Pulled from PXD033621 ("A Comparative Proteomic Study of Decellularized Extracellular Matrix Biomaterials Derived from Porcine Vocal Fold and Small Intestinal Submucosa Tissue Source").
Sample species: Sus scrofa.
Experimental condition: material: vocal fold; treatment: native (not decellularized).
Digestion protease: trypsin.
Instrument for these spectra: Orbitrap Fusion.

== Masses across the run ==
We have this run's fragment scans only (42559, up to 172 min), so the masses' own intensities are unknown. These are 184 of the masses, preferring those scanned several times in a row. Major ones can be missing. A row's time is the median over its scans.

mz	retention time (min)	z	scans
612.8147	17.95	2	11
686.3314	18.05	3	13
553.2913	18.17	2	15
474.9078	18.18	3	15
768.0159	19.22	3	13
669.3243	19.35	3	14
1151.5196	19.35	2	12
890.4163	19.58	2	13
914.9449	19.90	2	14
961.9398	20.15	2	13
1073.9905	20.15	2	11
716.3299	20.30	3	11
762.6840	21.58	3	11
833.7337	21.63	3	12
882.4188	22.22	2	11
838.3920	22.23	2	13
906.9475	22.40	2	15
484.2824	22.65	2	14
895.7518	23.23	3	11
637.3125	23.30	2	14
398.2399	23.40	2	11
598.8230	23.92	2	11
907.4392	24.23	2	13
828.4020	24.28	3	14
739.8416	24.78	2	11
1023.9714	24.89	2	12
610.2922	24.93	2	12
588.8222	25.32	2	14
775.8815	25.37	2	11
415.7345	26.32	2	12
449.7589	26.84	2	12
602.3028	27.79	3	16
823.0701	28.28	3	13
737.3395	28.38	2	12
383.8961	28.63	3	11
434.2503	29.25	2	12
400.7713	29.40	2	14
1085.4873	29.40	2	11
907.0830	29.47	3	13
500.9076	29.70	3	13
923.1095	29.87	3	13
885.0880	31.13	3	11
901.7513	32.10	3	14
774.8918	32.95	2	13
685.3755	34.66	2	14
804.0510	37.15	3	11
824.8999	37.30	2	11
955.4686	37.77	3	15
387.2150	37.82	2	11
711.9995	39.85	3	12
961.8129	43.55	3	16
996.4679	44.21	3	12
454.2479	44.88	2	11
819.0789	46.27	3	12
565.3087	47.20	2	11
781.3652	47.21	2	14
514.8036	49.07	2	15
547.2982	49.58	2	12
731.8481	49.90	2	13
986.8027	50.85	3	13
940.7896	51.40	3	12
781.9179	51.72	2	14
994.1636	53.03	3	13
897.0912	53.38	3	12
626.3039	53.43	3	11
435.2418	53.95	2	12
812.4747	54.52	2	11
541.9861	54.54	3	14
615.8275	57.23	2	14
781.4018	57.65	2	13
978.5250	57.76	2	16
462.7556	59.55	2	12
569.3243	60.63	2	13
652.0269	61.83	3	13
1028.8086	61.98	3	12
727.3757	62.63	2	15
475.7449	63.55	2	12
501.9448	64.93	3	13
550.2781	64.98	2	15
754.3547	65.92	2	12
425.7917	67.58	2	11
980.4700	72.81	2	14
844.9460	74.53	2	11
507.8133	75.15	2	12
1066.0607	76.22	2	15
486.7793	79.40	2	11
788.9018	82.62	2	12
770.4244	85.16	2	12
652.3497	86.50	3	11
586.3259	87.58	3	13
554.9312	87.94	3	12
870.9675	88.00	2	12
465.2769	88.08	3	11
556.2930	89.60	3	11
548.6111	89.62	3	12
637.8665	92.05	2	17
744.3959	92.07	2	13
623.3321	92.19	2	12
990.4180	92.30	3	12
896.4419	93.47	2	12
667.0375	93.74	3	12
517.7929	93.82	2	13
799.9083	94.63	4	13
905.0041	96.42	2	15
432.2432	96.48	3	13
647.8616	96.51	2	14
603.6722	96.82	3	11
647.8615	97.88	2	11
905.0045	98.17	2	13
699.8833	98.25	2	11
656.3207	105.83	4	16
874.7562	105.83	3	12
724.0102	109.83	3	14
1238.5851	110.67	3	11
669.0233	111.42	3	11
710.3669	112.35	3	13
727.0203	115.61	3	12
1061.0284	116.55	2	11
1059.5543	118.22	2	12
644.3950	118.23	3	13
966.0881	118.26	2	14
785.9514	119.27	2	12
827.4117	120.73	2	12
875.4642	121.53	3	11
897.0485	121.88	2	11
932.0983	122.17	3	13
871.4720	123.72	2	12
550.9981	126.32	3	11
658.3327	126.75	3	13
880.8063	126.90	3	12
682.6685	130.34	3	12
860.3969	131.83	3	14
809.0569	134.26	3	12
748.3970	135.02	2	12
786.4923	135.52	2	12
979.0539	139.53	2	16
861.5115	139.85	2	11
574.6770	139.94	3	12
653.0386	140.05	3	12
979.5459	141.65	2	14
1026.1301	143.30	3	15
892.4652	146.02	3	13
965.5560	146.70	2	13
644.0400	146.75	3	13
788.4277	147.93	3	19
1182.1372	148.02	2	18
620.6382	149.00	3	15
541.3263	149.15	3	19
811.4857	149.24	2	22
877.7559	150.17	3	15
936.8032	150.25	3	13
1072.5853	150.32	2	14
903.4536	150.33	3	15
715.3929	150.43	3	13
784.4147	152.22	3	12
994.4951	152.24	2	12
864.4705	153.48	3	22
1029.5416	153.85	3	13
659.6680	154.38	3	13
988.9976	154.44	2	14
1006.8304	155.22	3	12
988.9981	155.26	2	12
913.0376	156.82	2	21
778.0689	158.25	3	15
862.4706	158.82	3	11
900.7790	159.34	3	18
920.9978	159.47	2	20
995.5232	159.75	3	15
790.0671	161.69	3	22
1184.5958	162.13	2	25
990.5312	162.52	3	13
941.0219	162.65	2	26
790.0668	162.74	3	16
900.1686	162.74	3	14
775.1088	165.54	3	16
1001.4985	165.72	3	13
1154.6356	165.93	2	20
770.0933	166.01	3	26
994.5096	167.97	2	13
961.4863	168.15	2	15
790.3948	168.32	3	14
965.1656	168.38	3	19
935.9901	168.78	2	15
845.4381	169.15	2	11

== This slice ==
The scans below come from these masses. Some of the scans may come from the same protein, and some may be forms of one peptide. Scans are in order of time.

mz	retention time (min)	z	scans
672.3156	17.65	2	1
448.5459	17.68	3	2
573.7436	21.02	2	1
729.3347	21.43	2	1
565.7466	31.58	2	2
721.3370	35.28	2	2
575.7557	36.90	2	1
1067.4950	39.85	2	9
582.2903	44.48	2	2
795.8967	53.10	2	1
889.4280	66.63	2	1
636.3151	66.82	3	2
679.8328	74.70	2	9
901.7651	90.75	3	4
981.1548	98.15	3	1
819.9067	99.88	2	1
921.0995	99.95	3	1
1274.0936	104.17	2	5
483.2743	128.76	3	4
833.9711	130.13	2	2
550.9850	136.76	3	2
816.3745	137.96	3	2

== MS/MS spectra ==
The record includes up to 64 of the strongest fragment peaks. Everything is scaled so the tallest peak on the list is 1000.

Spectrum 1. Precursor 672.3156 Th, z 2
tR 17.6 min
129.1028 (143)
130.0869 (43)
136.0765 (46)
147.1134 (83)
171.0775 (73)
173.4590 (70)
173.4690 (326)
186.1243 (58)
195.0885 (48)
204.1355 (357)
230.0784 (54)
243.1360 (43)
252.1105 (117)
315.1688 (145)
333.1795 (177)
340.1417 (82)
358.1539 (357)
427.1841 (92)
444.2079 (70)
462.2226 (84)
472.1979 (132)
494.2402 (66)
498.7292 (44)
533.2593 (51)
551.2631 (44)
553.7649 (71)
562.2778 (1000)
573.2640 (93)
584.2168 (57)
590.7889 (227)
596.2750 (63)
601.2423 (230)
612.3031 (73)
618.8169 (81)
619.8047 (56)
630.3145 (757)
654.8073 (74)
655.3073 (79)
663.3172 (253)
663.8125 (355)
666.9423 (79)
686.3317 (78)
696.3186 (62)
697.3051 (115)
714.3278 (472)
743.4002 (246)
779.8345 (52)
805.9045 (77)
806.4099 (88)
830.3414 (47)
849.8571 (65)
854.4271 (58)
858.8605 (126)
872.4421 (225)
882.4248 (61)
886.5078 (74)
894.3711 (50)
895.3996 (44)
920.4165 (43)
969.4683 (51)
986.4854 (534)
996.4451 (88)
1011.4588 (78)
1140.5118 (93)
Candidates, best first: {"YGHNELPAEEGK": "very strong, 99%"}
From: Calcium-transporting ATPase (ATP2A1, A0A8D1AY45)
Fragment assignments: 147.1134 [y1+], 204.1355 [y2+], 333.1795 [y3+], 462.2226 [y4+], 533.2593 [y5+], 630.3145 [y6+], 743.4002 [y7+], 872.4421 [y8+], 986.4854 [y9+], 562.2778 [y10++], 590.7889 [y11++], 358.1539 [b3+], 472.1979 [b4+], 601.2423 [b5+], 714.3278 [b6+], 882.4248 [b8+], 1011.4588 [b9+], 1140.5118 [b10+], 129.1028 [y1-H2O+], 130.0869 [y1-NH3+], 186.1243 [y2-H2O+], 315.1688 [y3-H2O+], 444.2079 [y4-H2O+], 612.3031 [y6-H2O+], 854.4271 [y8-H2O+], 969.4683 [y9-NH3+], 553.7649 [y10-NH3++], 340.1417 [b3-H2O+], 584.2168 [b5-NH3+], 696.3186 [b6-H2O+], 697.3051 [b6-NH3+], 686.3317 [a6+], 663.3172 [p-H2O++], 663.8125 [p-NH3++], 195.0885 [GH internal], 243.1360 [EL internal], 252.1105 [HN internal], 427.1841 [PAEE internal], 494.2402 [HNEL internal], 136.0765 [Y immonium]

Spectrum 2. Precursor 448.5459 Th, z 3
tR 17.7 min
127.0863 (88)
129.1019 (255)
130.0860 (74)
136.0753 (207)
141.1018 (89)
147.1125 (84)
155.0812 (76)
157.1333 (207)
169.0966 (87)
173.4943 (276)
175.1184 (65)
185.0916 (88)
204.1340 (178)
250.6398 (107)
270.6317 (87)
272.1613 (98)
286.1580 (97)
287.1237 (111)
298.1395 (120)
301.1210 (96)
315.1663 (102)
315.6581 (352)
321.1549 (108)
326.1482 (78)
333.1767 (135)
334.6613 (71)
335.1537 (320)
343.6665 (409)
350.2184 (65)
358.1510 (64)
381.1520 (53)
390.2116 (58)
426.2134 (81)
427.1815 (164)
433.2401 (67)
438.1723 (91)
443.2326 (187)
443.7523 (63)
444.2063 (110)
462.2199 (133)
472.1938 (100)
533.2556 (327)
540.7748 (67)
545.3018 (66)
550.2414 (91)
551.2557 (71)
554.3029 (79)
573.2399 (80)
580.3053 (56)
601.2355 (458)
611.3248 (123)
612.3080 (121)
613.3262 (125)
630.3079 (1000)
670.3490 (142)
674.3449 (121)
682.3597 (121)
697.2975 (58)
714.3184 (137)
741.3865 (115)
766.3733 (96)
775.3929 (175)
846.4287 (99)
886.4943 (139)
Same neutral mass as scan 1, at another charge and at about the same time. The peaks in common include scan 1's b5+, b6+, y1+, y2+, y3+, y4+, y5+ and y6+.
Candidates, best first: {"YGHNELPAEEGK": "very strong, 99%"}
From: Calcium-transporting ATPase (ATP2A1, A0A8D1AY45)
Fragment assignments: 147.1125 [y1+], 204.1340 [y2+], 333.1767 [y3+], 462.2199 [y4+], 533.2556 [y5+], 630.3079 [y6+], 315.6581 [y6++], 358.1510 [b3+], 472.1938 [b4+], 601.2355 [b5+], 301.1210 [b5++], 714.3184 [b6+], 129.1019 [y1-H2O+], 130.0860 [y1-NH3+], 315.1663 [y3-H2O+], 444.2063 [y4-H2O+], 697.2975 [b6-NH3+], 573.2399 [a5+], 141.1018 [PA-CO internal], 169.0966 [PA internal], 298.1395 [PAE internal], 381.1520 [HNE internal], 427.1815 [PAEE internal], 438.1723 [GHNE internal], 136.0753 [Y immonium]
Likely also present: HKPHATEEQLR/3 at m/z 449.24, with 175.1184 [y1+], 545.3018 [y4+], 674.3449 [y5+], 775.3929 [y6+], 846.4287 [y7+]

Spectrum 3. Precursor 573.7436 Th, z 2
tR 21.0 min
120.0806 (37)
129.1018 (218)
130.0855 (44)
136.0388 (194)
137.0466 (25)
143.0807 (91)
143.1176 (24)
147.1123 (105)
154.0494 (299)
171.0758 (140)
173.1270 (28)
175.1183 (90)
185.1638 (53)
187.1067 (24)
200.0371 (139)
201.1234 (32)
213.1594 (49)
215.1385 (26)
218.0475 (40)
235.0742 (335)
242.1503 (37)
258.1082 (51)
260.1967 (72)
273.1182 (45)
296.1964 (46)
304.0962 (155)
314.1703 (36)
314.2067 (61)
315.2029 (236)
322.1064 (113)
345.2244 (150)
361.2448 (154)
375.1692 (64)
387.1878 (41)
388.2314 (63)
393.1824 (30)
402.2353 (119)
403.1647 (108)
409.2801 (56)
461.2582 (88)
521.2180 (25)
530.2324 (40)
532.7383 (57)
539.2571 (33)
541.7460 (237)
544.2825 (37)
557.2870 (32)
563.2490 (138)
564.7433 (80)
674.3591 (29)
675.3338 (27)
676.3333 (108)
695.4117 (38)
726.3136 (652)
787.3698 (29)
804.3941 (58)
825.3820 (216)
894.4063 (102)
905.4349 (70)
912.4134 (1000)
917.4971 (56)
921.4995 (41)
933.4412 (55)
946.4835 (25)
Candidates, best first: {"SM(ox)SVYC(cm)SPAK": "very strong, 99%"}
From: Calcium-transporting ATPase (ATP2A1, A0A8D1AY45)
Fragment assignments: 147.1123 [y1+], 315.2029 [y3+], 402.2353 [y4+], 563.2490 [y5+], 726.3136 [y6+], 825.3820 [y7+], 912.4134 [y8+], 530.2324 [y9++], 235.0742 [b2+], 322.1064 [b3+], 129.1018 [y1-H2O+], 130.0855 [y1-NH3+], 201.1234 [y2-NH3+], 894.4063 [y8-H2O+], 521.2180 [y9-H2O++], 171.0758 [b2-CH4SO+], 258.1082 [b3-CH4SO+], 304.0962 [b3-H2O+], 403.1647 [b4-H2O+], 541.7460 [p-CH4SO++], 564.7433 [p-H2O++], 187.1067 [SV internal]

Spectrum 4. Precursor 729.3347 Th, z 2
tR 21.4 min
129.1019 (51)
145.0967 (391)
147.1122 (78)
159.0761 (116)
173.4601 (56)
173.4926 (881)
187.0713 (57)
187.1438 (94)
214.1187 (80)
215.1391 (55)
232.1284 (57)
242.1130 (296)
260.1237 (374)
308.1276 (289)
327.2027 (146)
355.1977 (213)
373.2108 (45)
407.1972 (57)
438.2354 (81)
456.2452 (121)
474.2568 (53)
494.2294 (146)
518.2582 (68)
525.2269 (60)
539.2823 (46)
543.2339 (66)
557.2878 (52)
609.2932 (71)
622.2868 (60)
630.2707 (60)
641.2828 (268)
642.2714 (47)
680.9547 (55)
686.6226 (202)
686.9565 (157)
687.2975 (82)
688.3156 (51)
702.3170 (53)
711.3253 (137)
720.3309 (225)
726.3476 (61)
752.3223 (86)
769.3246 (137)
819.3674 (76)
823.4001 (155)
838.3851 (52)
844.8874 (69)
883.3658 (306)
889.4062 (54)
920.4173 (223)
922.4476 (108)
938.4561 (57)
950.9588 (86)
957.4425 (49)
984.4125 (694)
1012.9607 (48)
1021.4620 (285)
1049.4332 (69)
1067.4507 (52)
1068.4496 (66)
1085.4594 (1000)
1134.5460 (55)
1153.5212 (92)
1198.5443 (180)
Candidates, best first: {"TGTLTTNQM(ox)SVC(cm)K": "very strong, 98%"}
From: Calcium-transporting ATPase (ATP2A1, A0A8D1AY45)
Fragment assignments: 147.1122 [y1+], 308.1276 [y2+], 407.1972 [y3+], 494.2294 [y4+], 769.3246 [y6+], 883.3658 [y7+], 984.4125 [y8+], 1085.4594 [y9+], 543.2339 [y9++], 1198.5443 [y10+], 159.0761 [b2+], 260.1237 [b3+], 373.2108 [b4+], 474.2568 [b5+], 129.1019 [y1-H2O+], 819.3674 [y7-CH4SO+], 920.4173 [y8-CH4SO+], 1021.4620 [y9-CH4SO+], 1067.4507 [y9-H2O+], 1134.5460 [y10-CH4SO+], 242.1130 [b3-H2O+], 355.1977 [b4-H2O+], 456.2452 [b5-H2O+], 557.2878 [b6-H2O+], 232.1284 [a3+], 720.3309 [p-H2O++], 187.1438 [TL-CO internal], 215.1391 [TL internal], 1068.4496 [y9-H2O+ 13C]

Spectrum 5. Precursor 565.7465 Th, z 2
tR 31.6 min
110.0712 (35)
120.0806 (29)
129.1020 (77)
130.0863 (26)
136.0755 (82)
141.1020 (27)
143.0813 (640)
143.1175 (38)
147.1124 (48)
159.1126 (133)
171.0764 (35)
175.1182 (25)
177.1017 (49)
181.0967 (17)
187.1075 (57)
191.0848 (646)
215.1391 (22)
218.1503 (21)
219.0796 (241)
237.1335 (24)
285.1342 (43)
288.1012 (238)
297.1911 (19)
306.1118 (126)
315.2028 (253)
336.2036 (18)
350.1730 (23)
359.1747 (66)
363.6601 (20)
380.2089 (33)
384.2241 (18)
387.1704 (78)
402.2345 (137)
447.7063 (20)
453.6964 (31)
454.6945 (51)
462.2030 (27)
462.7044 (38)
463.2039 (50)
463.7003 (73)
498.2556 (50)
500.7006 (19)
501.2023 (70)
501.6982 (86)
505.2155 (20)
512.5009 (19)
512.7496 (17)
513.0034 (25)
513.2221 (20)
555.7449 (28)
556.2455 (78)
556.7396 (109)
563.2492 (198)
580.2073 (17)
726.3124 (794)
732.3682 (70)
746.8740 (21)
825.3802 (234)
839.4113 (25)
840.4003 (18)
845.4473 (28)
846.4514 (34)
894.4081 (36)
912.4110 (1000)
Relative to scan 3, the neutral mass is about 15.99 Da lighter. The peaks in common include that scan's y1+, y3+, y4+, y5+, y6+, y7+ and y8+. Moved by the same mass: that scan's b2+ to 219.0796, b3+ to 306.1118.
Candidates, best first: {"SMSVYC(cm)SPAK": "very strong, 99%"}
From: Calcium-transporting ATPase (ATP2A1, A0A8D1AY45)
Fragment assignments: 147.1124 [y1+], 218.1503 [y2+], 315.2028 [y3+], 402.2345 [y4+], 563.2492 [y5+], 726.3124 [y6+], 363.6601 [y6++], 825.3802 [y7+], 912.4110 [y8+], 219.0796 [b2+], 306.1118 [b3+], 129.1020 [y1-H2O+], 130.0863 [y1-NH3+], 297.1911 [y3-H2O+], 384.2241 [y4-H2O+], 894.4081 [y8-H2O+], 447.7063 [y8-H2O++], 513.2221 [y9-H2O++], 288.1012 [b3-H2O+], 387.1704 [b4-H2O+], 191.0848 [a2+], 556.7396 [p-H2O++], 159.1126 [SV-CO internal], 187.1075 [SV internal], 350.1730 [SVY internal], 136.0755 [Y immonium]

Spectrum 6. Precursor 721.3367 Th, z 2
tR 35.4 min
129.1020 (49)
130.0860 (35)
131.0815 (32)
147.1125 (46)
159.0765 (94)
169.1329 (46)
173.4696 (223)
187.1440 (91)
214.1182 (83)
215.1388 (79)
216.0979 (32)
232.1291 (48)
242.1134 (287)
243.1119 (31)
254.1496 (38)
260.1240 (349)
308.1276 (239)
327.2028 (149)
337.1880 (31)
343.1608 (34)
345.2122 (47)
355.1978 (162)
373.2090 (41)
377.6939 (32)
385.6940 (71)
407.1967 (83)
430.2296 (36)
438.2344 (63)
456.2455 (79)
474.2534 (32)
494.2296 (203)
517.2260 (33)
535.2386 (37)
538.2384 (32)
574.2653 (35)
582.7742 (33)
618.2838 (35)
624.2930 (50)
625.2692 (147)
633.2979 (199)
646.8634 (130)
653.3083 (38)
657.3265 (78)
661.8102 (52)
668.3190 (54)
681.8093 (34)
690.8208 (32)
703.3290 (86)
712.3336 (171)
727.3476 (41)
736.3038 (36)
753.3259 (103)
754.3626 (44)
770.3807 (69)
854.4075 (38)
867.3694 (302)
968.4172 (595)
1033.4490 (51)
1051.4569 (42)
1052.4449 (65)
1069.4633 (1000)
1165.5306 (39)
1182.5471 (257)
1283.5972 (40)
Compared with scan 4, this peptide measures about 16.00 Da lighter. The peaks in common include that scan's b2+, b3+, b4+, b5+, y1+, y2+, y3+ and y4+. Shifted by that mass, divided by the ion's charge: scan 4's y6+ to 753.3259, y7+ to 867.3694, y8+ to 968.4172, y9+ to 1069.4633, y9++ to 535.2386.
Candidates, best first: {"TGTLTTNQMSVC(cm)K": "very strong, 99%"}
From: Calcium-transporting ATPase (ATP2A1, A0A8D1AY45)
Fragment assignments: 147.1125 [y1+], 308.1276 [y2+], 407.1967 [y3+], 494.2296 [y4+], 625.2692 [y5+], 753.3259 [y6+], 867.3694 [y7+], 968.4172 [y8+], 1069.4633 [y9+], 535.2386 [y9++], 1182.5471 [y10+], 1283.5972 [y11+], 159.0765 [b2+], 260.1240 [b3+], 373.2090 [b4+], 474.2534 [b5+], 129.1020 [y1-H2O+], 130.0860 [y1-NH3+], 736.3038 [y6-NH3+], 1051.4569 [y9-H2O+], 1052.4449 [y9-NH3+], 1165.5306 [y10-NH3+], 582.7742 [y10-H2O++], 633.2979 [y11-H2O++], 661.8102 [y12-H2O++], 242.1134 [b3-H2O+], 355.1978 [b4-H2O+], 456.2455 [b5-H2O+], 131.0815 [a2+], 232.1291 [a3+], 345.2122 [a4+], 712.3336 [p-H2O++], 187.1440 [TL-CO internal], 215.1388 [TL internal], 216.0979 [TN internal], 430.2296 [LTTN internal]

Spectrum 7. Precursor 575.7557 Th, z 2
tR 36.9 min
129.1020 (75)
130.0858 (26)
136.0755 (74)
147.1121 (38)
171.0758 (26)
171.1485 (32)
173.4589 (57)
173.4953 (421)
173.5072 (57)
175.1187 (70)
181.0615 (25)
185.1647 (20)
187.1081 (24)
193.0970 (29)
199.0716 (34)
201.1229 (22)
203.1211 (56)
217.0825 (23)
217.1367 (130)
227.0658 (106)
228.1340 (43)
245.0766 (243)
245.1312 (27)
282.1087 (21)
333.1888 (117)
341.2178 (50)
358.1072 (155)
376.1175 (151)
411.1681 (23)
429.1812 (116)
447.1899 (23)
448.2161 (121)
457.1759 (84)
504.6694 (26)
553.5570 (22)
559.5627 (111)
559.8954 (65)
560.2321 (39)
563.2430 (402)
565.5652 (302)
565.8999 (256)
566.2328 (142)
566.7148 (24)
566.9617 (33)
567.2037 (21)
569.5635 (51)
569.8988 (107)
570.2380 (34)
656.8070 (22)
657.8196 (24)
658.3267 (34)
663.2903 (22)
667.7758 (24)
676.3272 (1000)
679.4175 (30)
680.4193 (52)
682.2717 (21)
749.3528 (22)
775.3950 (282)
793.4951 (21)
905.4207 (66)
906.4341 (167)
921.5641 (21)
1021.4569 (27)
Candidates, best first: {"EDMVLDDSAR": "very strong, 99%"}
From: Calcium-transporting ATPase (ATP2A1, A0A8D1AY45)
Fragment assignments: 175.1187 [y1+], 333.1888 [y3+], 448.2161 [y4+], 563.2430 [y5+], 676.3272 [y6+], 775.3950 [y7+], 906.4341 [y8+], 1021.4569 [y9+], 245.0766 [b2+], 376.1175 [b3+], 227.0658 [b2-H2O+], 358.1072 [b3-H2O+], 457.1759 [b4-H2O+], 217.0825 [a2+]

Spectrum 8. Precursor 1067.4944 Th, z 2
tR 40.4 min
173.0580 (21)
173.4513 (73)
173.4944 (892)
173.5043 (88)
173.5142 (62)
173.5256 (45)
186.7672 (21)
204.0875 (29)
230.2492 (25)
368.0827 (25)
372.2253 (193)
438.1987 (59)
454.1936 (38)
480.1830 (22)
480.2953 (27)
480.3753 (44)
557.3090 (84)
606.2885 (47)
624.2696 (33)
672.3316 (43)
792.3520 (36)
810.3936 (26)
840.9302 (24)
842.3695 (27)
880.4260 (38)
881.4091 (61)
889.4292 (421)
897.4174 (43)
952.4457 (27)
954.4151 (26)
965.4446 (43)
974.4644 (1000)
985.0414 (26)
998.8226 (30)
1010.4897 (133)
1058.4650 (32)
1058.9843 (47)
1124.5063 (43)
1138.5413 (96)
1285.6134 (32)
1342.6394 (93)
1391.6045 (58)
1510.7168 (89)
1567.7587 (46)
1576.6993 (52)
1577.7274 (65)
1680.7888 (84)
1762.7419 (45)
Candidates, best first: no reliable match

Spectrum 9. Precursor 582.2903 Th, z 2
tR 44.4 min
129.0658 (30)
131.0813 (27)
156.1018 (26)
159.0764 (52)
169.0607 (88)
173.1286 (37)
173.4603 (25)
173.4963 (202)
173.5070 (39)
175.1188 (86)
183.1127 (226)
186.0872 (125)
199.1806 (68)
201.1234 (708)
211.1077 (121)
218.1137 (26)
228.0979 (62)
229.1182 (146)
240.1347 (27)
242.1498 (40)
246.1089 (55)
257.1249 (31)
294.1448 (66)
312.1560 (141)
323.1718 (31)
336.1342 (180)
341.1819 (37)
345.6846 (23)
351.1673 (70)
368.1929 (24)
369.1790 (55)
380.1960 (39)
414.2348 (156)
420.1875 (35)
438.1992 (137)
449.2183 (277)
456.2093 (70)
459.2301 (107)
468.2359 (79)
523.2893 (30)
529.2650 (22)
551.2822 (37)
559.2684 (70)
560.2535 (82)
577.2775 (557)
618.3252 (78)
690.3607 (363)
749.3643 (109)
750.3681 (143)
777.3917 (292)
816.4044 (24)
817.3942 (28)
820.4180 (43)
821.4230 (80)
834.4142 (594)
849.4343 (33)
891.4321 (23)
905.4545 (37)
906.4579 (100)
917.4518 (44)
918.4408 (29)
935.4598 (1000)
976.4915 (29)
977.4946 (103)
Candidates, best first: {"EVTGSIQLC(cm)R": "very strong, 99%"}
From: Calcium-transporting ATPase (ATP2A1, A0A8D1AY45)
Fragment assignments: 175.1188 [y1+], 336.1342 [y2+], 449.2183 [y3+], 577.2775 [y4+], 690.3607 [y5+], 345.6846 [y5++], 777.3917 [y6+], 834.4142 [y7+], 935.4598 [y8+], 468.2359 [y8++], 229.1182 [b2+], 559.2684 [y4-H2O+], 560.2535 [y4-NH3+], 380.1960 [y6-H2O++], 816.4044 [y7-H2O+], 817.3942 [y7-NH3+], 917.4518 [y8-H2O+], 918.4408 [y8-NH3+], 459.2301 [y8-H2O++], 211.1077 [b2-H2O+], 312.1560 [b3-H2O+], 369.1790 [b4-H2O+], 456.2093 [b5-H2O+], 201.1234 [a2+], 131.0813 [TG-CO internal], 159.0764 [TG internal], 228.0979 [TGS-H2O internal], 242.1498 [IQ internal], 246.1089 [TGS internal]
Likely also present: GQAGVM(ox)GFPGPK/2 at m/z 581.29, with 186.0872 [b2+], 257.1249 [b3+], 749.3643 [y7+], 905.4545 [y9+], 976.4915 [y10+]

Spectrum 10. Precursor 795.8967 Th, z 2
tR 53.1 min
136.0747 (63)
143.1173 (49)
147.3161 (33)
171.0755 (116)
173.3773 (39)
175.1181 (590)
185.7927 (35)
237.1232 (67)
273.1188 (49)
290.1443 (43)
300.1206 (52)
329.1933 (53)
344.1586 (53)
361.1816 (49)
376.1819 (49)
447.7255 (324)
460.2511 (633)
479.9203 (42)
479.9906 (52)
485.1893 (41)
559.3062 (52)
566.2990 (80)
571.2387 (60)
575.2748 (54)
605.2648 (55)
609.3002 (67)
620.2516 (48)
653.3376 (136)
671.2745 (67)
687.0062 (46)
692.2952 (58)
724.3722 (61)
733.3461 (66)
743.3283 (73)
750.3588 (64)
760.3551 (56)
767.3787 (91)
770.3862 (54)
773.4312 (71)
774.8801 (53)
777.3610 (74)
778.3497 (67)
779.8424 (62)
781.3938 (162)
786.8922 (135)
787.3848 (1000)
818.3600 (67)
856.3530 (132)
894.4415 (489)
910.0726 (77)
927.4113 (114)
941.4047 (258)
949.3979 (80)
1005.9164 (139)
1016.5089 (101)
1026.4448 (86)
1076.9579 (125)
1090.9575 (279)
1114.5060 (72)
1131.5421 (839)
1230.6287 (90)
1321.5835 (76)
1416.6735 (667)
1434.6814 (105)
Candidates, best first: {"RIGIFGENEDVADR": "very strong, 99%"}
From: Calcium-transporting ATPase (ATP2A1, A0A8D1AY45)
Fragment assignments: 175.1181 [y1+], 290.1443 [y2+], 361.1816 [y3+], 460.2511 [y4+], 575.2748 [y5+], 818.3600 [y7+], 1321.5835 [y12+], 1434.6814 [y13+], 773.4312 [b7+], 1016.5089 [b9+], 1131.5421 [b10+], 1416.6735 [b13+], 273.1188 [y2-NH3+], 344.1586 [y3-NH3+], 1114.5060 [b10-NH3+], 786.8922 [p-H2O++], 787.3848 [p-NH3++]

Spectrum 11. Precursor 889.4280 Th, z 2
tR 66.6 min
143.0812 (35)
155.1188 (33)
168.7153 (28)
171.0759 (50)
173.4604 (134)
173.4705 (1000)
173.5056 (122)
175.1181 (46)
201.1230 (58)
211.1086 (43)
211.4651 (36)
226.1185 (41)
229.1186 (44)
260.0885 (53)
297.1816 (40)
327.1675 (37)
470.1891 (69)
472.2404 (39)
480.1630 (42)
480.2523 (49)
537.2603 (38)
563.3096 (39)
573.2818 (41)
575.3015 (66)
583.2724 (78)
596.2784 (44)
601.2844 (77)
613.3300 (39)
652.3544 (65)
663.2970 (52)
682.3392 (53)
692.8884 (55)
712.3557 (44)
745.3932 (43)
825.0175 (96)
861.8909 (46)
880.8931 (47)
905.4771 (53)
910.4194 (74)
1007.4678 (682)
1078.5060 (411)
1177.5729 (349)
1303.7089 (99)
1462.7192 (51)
Candidates, best first: {"EVSDGIVAPGYDDEALK": "strong, 90%"}
From: Bifunctional purine biosynthesis protein ATIC (ATIC, A0A4X1UQT7)
Fragment assignments: 575.3015 [y5+], 910.4194 [y8+], 1007.4678 [y9+], 1078.5060 [y10+], 1177.5729 [y11+], 1462.7192 [y14+], 229.1186 [b2+], 601.2844 [b6+], 211.1086 [b2-H2O+], 470.1891 [b5-H2O+], 583.2724 [b6-H2O+], 682.3392 [b7-H2O+], 201.1230 [a2+], 226.1185 [APG internal], 260.0885 [SDG internal]

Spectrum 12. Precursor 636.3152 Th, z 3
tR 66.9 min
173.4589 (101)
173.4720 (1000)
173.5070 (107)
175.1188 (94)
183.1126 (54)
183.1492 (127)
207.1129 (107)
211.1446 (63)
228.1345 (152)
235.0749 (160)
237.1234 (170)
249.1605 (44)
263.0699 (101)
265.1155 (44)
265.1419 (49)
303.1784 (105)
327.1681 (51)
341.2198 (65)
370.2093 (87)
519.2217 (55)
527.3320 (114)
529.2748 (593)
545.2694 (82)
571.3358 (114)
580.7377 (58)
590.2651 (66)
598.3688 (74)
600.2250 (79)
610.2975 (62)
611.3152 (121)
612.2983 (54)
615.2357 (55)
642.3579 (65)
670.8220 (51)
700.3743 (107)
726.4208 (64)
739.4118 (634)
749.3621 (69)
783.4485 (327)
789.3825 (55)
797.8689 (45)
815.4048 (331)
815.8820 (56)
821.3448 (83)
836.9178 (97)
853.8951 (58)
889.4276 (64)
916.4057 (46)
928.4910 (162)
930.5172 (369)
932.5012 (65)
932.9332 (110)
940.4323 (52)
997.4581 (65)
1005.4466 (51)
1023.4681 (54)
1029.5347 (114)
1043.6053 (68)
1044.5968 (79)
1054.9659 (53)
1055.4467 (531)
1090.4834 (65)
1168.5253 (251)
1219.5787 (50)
Candidates, best first: {"AYTGREFDDLPLPEQR": "very strong, 99%"}
From: Calcium-transporting ATPase (ATP2A1, A0A8D1AY45)
Fragment assignments: 175.1188 [y1+], 303.1784 [y2+], 529.2748 [y4+], 265.1419 [y4++], 642.3579 [y5+], 739.4118 [y6+], 370.2093 [y6++], 836.9178 [y14++], 1055.4467 [b9+], 1168.5253 [b10+], 519.2217 [b9-H2O++], 207.1129 [a2+]

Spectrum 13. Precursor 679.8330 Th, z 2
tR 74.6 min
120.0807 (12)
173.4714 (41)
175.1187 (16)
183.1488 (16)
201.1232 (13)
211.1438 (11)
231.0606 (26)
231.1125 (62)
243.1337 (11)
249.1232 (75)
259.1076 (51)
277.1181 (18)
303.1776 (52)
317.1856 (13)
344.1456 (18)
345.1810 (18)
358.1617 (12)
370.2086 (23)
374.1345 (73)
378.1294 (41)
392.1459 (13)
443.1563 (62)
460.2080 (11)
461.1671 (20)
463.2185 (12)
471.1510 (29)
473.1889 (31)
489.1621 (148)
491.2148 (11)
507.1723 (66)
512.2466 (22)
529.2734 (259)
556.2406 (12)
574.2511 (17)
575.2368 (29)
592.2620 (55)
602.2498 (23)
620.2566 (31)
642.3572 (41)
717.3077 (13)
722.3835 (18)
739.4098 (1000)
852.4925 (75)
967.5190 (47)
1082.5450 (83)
Against scan 12, this peptide measures about 548.27 Da lighter. Recurring here: scan 12's y1+, y2+, y4+, y5+, y6+ and y6++. Shifted by that mass: scan 12's b9+ to 507.1723 (b4+ here), b10+ to 620.2566 (b5+ here).
Candidates, best first: {"EFDDLPLPEQR": "very strong, 99%"}
From: Calcium-transporting ATPase (ATP2A1, A0A8D1AY45)
Fragment assignments: 175.1187 [y1+], 303.1776 [y2+], 529.2734 [y4+], 642.3572 [y5+], 739.4098 [y6+], 370.2086 [y6++], 852.4925 [y7+], 967.5190 [y8+], 1082.5450 [y9+], 277.1181 [b2+], 392.1459 [b3+], 507.1723 [b4+], 620.2566 [b5+], 717.3077 [b6+], 512.2466 [y4-NH3+], 722.3835 [y6-NH3+], 259.1076 [b2-H2O+], 374.1345 [b3-H2O+], 489.1621 [b4-H2O+], 602.2498 [b5-H2O+], 249.1232 [a2+], 592.2620 [a5+], 183.1488 [LP-CO internal], 211.1438 [LP internal], 231.0606 [DD internal], 344.1456 [DDL internal], 378.1294 [FDD internal], 491.2148 [FDDL internal], 120.0807 [F immonium]

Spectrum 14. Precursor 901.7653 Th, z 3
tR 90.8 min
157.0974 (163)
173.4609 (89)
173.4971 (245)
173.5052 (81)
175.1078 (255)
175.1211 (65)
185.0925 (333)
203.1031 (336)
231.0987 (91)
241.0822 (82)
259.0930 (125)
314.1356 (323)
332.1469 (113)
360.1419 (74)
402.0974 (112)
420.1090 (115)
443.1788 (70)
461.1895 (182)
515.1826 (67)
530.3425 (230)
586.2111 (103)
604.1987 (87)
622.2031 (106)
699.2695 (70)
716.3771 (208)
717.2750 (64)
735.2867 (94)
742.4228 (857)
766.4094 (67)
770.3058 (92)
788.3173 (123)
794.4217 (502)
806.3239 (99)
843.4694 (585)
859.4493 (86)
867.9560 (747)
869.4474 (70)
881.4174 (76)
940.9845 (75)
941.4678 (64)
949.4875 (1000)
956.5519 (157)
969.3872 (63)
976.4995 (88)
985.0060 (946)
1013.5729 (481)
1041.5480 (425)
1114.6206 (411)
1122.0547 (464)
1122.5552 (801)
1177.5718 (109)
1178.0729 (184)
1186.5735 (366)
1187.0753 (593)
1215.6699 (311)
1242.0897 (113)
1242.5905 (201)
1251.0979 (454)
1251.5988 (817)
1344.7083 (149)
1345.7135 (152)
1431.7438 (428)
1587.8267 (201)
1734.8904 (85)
Candidates, best first: {"TTEEC(cm)LAYFGVSETTGLTPDQVKR": "very strong, 99%"}
From: Calcium-transporting ATPase (ATP2A1, A0A8D1AY45)
Fragment assignments: 175.1211 [y1+], 530.3425 [y4+], 742.4228 [y6+], 843.4694 [y7+], 956.5519 [y8+], 1013.5729 [y9+], 1114.6206 [y10+], 1215.6699 [y11+], 1344.7083 [y12+], 1431.7438 [y13+], 716.3771 [y13++], 1587.8267 [y15+], 794.4217 [y15++], 1734.8904 [y16+], 867.9560 [y16++], 949.4875 [y17++], 985.0060 [y18++], 1041.5480 [y19++], 1122.0547 [y20++], 1186.5735 [y21++], 1251.0979 [y22++], 203.1031 [b2+], 332.1469 [b3+], 461.1895 [b4+], 622.2031 [b5+], 735.2867 [b6+], 806.3239 [b7+], 969.3872 [b8+], 859.4493 [y16-NH3++], 976.4995 [y18-NH3++], 1177.5718 [y21-H2O++], 1178.0729 [y21-NH3++], 1242.0897 [y22-H2O++], 1242.5905 [y22-NH3++], 185.0925 [b2-H2O+], 314.1356 [b3-H2O+], 443.1788 [b4-H2O+], 604.1987 [b5-H2O+], 717.2750 [b6-H2O+], 788.3173 [b7-H2O+], 175.1078 [a2+], 157.0974 [GV internal], 231.0987 [TE internal], 241.0822 [EE-H2O internal], 259.0930 [EE internal], 360.1419 [TEE internal], 402.0974 [EEC(cm)-H2O internal], 420.1090 [EEC(cm) internal], 1122.5552 [y20++ 13C], 1187.0753 [y21++ 13C], 1251.5988 [y22++ 13C], 1345.7135 [y12+ 13C]

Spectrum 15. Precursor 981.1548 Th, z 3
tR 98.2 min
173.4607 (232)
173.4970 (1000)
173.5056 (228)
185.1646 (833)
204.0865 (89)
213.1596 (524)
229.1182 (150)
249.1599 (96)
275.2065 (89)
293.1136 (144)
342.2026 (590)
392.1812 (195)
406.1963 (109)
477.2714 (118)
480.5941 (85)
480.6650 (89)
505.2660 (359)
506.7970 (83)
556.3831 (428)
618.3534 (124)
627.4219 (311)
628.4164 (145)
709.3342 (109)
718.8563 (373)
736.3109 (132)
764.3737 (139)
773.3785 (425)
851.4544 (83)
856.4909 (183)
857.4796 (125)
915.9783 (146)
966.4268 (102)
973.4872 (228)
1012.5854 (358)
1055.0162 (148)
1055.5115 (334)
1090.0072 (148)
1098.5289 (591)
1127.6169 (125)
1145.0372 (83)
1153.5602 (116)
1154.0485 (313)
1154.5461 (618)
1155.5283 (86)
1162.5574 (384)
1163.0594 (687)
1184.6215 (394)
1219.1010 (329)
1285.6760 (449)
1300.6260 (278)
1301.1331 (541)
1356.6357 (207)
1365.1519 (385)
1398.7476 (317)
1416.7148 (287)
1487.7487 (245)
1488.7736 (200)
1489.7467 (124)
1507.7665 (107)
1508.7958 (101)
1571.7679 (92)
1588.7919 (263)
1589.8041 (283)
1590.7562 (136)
Candidates, best first: {"IVEYLQSYDEITAMTGDGVNDAPALKK": "very strong, 99%"}
From: Calcium-transporting ATPase (ATP2A1, A0A8D1AY45)
Fragment assignments: 275.2065 [y2+], 556.3831 [y5+], 627.4219 [y6+], 856.4909 [y8+], 1012.5854 [y10+], 506.7970 [y10++], 1127.6169 [y11+], 1184.6215 [y12+], 1285.6760 [y13+], 1416.7148 [y14+], 1487.7487 [y15+], 1588.7919 [y16+], 851.4544 [y17++], 915.9783 [y18++], 973.4872 [y19++], 1055.0162 [y20++], 1098.5289 [y21++], 1162.5574 [y22++], 1219.1010 [y23++], 1300.6260 [y24++], 1365.1519 [y25++], 213.1596 [b2+], 342.2026 [b3+], 505.2660 [b4+], 618.3534 [b5+], 1571.7679 [y16-NH3+], 1090.0072 [y21-NH3++], 1153.5602 [y22-H2O++], 1154.0485 [y22-NH3++], 1356.6357 [y25-NH3++], 185.1646 [a2+], 477.2714 [a4+], 229.1182 [VE internal], 293.1136 [EY internal], 392.1812 [VEY internal], 406.1963 [EYL internal], 1055.5115 [y20++ 13C], 1154.5461 [y22-NH3++ 13C], 1163.0594 [y22++ 13C], 1301.1331 [y24++ 13C], 1589.8041 [y16+ 13C]

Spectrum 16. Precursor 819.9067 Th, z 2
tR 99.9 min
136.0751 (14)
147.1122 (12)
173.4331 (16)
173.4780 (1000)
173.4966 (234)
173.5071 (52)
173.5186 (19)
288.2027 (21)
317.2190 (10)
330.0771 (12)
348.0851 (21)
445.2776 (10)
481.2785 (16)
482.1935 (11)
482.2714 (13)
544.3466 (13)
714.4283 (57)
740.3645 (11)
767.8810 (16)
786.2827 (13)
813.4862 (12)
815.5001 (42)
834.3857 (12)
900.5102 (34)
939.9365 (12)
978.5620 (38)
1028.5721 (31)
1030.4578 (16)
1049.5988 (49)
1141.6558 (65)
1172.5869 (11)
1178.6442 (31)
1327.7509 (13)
Candidates, best first: {"EGC(cm)LEAYTGIVQGLK": "strong, 90%"}
From: Importin subunit beta-1 (A0A4X1UNJ1)
Fragment assignments: 147.1122 [y1+], 317.2190 [y3+], 445.2776 [y4+], 544.3466 [y5+], 815.5001 [y8+], 978.5620 [y9+], 1049.5988 [y10+], 1178.6442 [y11+], 348.0851 [b3+], 330.0771 [b3-H2O+], 136.0751 [Y immonium]
Likely also present: ALQSVLQSVPLSELR/2 at m/z 820.47, with 288.2027 [y2+], 813.4862 [y7+], 900.5102 [y8+], 1028.5721 [y9+], 1141.6558 [y10+]

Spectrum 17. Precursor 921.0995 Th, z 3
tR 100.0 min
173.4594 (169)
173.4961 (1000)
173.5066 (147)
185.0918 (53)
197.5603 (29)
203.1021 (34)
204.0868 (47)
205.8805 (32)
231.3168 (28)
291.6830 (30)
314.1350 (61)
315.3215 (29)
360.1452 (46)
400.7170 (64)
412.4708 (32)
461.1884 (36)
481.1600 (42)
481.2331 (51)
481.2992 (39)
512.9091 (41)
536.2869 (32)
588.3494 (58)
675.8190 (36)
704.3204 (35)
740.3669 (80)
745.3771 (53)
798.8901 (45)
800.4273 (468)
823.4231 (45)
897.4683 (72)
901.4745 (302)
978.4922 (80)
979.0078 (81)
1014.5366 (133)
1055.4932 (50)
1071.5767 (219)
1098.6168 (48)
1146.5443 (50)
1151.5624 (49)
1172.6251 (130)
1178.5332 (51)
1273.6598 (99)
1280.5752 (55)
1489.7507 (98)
Candidates, best first: {"TTEEC(cm)LAYFGVSETTGLTPDQVK(cm)R": "very weak, 35%"}
From: Calcium-transporting ATPase (ATP2A1, A0A8D1AY45), if the peptide is right
Fragment assignments: 588.3494 [y4+], 800.4273 [y6+], 400.7170 [y6++], 901.4745 [y7+], 1071.5767 [y9+], 536.2869 [y9++], 1172.6251 [y10+], 1273.6598 [y11+], 1489.7507 [y13+], 745.3771 [y13++], 823.4231 [y15++], 978.4922 [y17++], 203.1021 [b2+], 461.1884 [b4+], 185.0918 [b2-H2O+], 314.1350 [b3-H2O+]

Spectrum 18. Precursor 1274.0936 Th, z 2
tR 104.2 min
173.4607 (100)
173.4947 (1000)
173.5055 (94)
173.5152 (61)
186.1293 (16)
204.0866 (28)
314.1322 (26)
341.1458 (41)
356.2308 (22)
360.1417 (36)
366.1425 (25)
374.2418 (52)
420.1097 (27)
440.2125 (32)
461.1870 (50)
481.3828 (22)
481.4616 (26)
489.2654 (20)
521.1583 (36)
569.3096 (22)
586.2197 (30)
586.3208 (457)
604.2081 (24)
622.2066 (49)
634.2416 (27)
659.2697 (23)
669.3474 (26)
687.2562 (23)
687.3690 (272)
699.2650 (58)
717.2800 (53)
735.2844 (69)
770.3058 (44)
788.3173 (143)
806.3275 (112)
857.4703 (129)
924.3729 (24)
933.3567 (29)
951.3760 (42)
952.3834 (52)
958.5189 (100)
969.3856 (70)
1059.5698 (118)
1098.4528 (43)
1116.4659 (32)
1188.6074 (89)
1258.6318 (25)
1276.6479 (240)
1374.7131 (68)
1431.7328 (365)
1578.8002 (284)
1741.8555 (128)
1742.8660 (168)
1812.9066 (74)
Relative to scan 14, this peptide measures about 156.10 Da lighter. Shared peaks include that scan's b4+, b5+, b6+, b7+ and b8+. Shifted by that mass: scan 14's y4+ to 374.2418 (y3+ here), y6+ to 586.3208 (y5+ here), y7+ to 687.3690 (y6+ here), y9+ to 857.4703 (y8+ here), y10+ to 958.5189 (y9+ here).
Candidates, best first: {"TTEEC(cm)LAYFGVSETTGLTPDQVK": "very strong, 99%"}
From: Calcium-transporting ATPase (ATP2A1, A0A8D1AY45)
Fragment assignments: 374.2418 [y3+], 489.2654 [y4+], 586.3208 [y5+], 687.3690 [y6+], 857.4703 [y8+], 958.5189 [y9+], 1059.5698 [y10+], 1188.6074 [y11+], 1374.7131 [y13+], 1431.7328 [y14+], 1578.8002 [y15+], 1741.8555 [y16+], 1812.9066 [y17+], 461.1870 [b4+], 622.2066 [b5+], 735.2844 [b6+], 806.3275 [b7+], 969.3856 [b8+], 1116.4659 [b9+], 356.2308 [y3-H2O+], 669.3474 [y6-H2O+], 1258.6318 [y12-NH3+], 314.1322 [b3-H2O+], 717.2800 [b6-H2O+], 788.3173 [b7-H2O+], 951.3760 [b8-H2O+], 1098.4528 [b9-H2O+], 341.1458 [PDQ internal], 360.1417 [TEE internal], 420.1097 [EEC(cm) internal], 440.2125 [PDQV internal], 521.1583 [TEEC(cm) internal], 1742.8660 [y16+ 13C]

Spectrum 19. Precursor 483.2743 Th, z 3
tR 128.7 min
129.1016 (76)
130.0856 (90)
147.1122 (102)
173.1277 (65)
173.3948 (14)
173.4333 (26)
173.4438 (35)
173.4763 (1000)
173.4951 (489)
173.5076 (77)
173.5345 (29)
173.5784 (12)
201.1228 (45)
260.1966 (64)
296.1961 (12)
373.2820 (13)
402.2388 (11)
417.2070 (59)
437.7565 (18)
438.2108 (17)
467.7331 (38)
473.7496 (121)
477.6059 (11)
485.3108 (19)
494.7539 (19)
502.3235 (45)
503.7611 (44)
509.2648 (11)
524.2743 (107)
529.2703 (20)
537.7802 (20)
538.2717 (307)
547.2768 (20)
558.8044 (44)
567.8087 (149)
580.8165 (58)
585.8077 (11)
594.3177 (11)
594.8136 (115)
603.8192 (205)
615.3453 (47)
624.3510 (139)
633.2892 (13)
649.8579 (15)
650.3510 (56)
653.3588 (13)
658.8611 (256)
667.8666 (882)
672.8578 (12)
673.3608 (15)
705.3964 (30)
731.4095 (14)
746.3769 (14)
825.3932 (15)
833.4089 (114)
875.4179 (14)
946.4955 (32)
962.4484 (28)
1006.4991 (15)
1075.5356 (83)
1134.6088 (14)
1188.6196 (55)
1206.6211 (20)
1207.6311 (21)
Candidates, best first: {"ISLPVIGLDEILK, carrying a calcium ion in place of two protons (+37.947 Da) at an undetermined site": "strong, 90%"}
From: Calcium-transporting ATPase (ATP2A1, A0A8D1AY45)
Fragment assignments: 147.1122 [y1+], 260.1966 [y2+], 373.2820 [y3+], 502.3235 [y4+], 1134.6088 [y10+], 567.8087 [y10++], 624.3510 [y11++], 667.8666 [y12++], 201.1228 [b2+], 946.4955 [b9+], 1075.5356 [b10+], 1188.6196 [b11+], 129.1016 [y1-H2O+], 130.0856 [y1-NH3+], 558.8044 [y10-H2O++], 615.3453 [y11-H2O++], 658.8611 [y12-H2O++], 296.1961 [b3-H2O+], 173.1277 [a2+], 633.2892 [PVIGLD(ca) internal]

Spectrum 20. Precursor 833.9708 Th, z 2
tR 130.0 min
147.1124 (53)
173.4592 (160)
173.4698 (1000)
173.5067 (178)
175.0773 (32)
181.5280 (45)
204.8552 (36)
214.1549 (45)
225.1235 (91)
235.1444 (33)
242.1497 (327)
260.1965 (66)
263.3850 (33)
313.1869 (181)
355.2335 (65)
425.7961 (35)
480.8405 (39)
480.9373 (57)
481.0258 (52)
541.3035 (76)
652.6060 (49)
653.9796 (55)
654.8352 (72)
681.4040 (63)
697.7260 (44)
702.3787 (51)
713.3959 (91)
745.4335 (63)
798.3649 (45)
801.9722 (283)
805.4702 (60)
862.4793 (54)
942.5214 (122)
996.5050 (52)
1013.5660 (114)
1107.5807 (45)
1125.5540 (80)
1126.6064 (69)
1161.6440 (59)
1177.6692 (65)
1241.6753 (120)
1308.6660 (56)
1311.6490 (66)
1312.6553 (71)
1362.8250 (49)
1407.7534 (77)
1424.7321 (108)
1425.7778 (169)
Candidates, best first: {"LQALDLAHWLM(ox)VLK": "very strong, 99%"}
From: Calcium-transporting ATPase (ATP2A1, A0A8D1AY45)
Fragment assignments: 147.1124 [y1+], 260.1965 [y2+], 805.4702 [y6+], 942.5214 [y7+], 1013.5660 [y8+], 1241.6753 [y10+], 1425.7778 [y12+], 713.3959 [y12++], 242.1497 [b2+], 313.1869 [b3+], 541.3035 [b5+], 862.4793 [b8+], 1161.6440 [b10+], 1308.6660 [b11+], 654.8352 [b11++], 1407.7534 [b12+], 1177.6692 [y10-CH4SO+], 681.4040 [y12-CH4SO++], 225.1235 [b2-NH3+], 214.1549 [a2+], 801.9722 [p-CH4SO++]

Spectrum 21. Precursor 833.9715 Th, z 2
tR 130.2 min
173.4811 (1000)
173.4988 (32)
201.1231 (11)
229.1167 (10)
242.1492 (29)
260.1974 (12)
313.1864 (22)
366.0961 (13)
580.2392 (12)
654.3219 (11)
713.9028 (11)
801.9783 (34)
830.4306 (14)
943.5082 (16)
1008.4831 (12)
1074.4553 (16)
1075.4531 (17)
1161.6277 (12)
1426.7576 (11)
The same precursor as scan 20 and at about the same time. Shared peaks include scan 20's b2+, b3+, b10+ and y2+.
Candidates, best first: {"LQALDLAHWLM(ox)VLK": "strong, 90%"}
From: Calcium-transporting ATPase (ATP2A1, A0A8D1AY45)
Fragment assignments: 260.1974 [y2+], 242.1492 [b2+], 313.1864 [b3+], 1161.6277 [b10+]

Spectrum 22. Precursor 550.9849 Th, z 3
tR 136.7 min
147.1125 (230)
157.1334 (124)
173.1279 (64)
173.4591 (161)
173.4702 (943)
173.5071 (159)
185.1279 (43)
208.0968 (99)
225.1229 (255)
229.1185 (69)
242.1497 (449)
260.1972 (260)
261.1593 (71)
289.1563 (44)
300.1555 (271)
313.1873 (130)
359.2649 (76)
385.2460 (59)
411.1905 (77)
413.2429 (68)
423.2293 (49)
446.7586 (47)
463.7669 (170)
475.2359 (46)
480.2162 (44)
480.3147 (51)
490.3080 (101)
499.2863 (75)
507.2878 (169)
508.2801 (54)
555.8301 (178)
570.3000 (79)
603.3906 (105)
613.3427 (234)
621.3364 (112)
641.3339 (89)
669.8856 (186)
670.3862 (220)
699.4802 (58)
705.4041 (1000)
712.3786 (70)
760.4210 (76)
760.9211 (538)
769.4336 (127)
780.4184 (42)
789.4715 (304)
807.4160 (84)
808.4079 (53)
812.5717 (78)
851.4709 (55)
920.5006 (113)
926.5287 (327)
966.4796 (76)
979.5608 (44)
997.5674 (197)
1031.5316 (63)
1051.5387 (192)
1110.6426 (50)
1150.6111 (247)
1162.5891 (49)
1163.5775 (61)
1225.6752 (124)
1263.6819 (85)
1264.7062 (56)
Compared with scan 20, the neutral mass is about 15.99 Da lighter. The peaks in common include scan 20's b2+, b3+, y1+ and y2+. Moved by the same mass, divided by the ion's charge: that scan's y6+ to 789.4715, y7+ to 926.5287, y8+ to 997.5674, y10+ to 1225.6752, y12++ to 705.4041.
Candidates, best first: {"LQALDLAHWLMVLK": "very strong, 99%"}
From: Calcium-transporting ATPase (ATP2A1, A0A8D1AY45)
Fragment assignments: 147.1125 [y1+], 260.1972 [y2+], 359.2649 [y3+], 490.3080 [y4+], 603.3906 [y5+], 789.4715 [y6+], 926.5287 [y7+], 463.7669 [y7++], 997.5674 [y8+], 499.2863 [y8++], 1110.6426 [y9+], 555.8301 [y9++], 1225.6752 [y10+], 613.3427 [y10++], 669.8856 [y11++], 705.4041 [y12++], 769.4336 [y13++], 242.1497 [b2+], 313.1873 [b3+], 760.4210 [y13-H2O++], 760.9211 [y13-NH3++], 225.1229 [b2-NH3+], 423.2293 [b8-NH3++], 1031.5316 [b9-NH3+], 157.1334 [AL-CO internal], 185.1279 [AL internal], 229.1185 [LD internal], 300.1555 [ALD internal], 413.2429 [ALDL internal], 670.3862 [y11++ 13C]

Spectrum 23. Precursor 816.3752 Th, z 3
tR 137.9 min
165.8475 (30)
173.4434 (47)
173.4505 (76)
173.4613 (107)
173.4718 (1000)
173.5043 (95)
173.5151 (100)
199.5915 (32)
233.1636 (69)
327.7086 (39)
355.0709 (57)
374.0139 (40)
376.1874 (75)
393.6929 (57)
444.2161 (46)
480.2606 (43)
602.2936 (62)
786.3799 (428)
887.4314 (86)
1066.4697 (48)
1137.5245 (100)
Candidates, best first: {"FIDVSTLC(cm)EMLSYTPSPSQDR": "strong, 90%"}
From: Mannose-6-phosphate isomerase (A0A8D0U8G3)
Fragment assignments: 602.2936 [y5+], 786.3799 [y7+], 393.6929 [y7++], 887.4314 [y8+], 444.2161 [y8++], 1137.5245 [y10+], 376.1874 [b3+], 1066.4697 [b9+], 233.1636 [a2+]

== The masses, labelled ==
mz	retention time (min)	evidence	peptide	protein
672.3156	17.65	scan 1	YGHNELPAEEGK	ATP2A1
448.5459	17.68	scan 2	YGHNELPAEEGK	ATP2A1
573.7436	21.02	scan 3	SM(ox)SVYC(cm)SPAK	ATP2A1
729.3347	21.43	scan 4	TGTLTTNQM(ox)SVC(cm)K	ATP2A1
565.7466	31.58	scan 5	SMSVYC(cm)SPAK	ATP2A1
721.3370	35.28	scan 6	TGTLTTNQMSVC(cm)K	ATP2A1
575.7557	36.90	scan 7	EDMVLDDSAR	ATP2A1
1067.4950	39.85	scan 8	not assigned	-
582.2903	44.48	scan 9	EVTGSIQLC(cm)R	ATP2A1
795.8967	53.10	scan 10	RIGIFGENEDVADR	ATP2A1
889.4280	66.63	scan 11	EVSDGIVAPGYDDEALK	ATIC
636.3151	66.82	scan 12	AYTGREFDDLPLPEQR	ATP2A1
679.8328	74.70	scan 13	EFDDLPLPEQR	ATP2A1
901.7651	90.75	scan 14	TTEEC(cm)LAYFGVSETTGLTPDQVKR	ATP2A1
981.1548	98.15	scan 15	IVEYLQSYDEITAMTGDGVNDAPALKK	ATP2A1
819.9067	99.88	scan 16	EGC(cm)LEAYTGIVQGLK	Importin subunit beta-1 (A0A4X1UNJ1)
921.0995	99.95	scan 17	TTEEC(cm)LAYFGVSETTGLTPDQVK(cm)R (only a guess)	ATP2A1, if the peptide is right
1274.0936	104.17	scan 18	TTEEC(cm)LAYFGVSETTGLTPDQVK	ATP2A1
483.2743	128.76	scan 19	ISLPVIGLDEILK + a calcium ion in place of two protons (+37.947 Da) (site open)	ATP2A1
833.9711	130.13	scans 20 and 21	LQALDLAHWLM(ox)VLK	ATP2A1
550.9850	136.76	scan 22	LQALDLAHWLMVLK	ATP2A1
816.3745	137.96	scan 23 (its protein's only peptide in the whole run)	FIDVSTLC(cm)EMLSYTPSPSQDR	Mannose-6-phosphate isomerase (A0A8D0U8G3) (rests on one peptide)

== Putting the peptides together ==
- Scans 1, 2, 3, 4, 5, 6, 7, 9, 10, 12, 13, 14, 15, 18, 19, 20, 21 and 22: 13 peptides of Calcium-transporting ATPase (ATP2A1, A0A8D1AY45). These scans cover residues 8-31, 36-47, 353-365, 493-502, 573-582, 605-614, 637-666, 686-712 and 958-984 of its 1078 residues. Scan 17 may belong here too.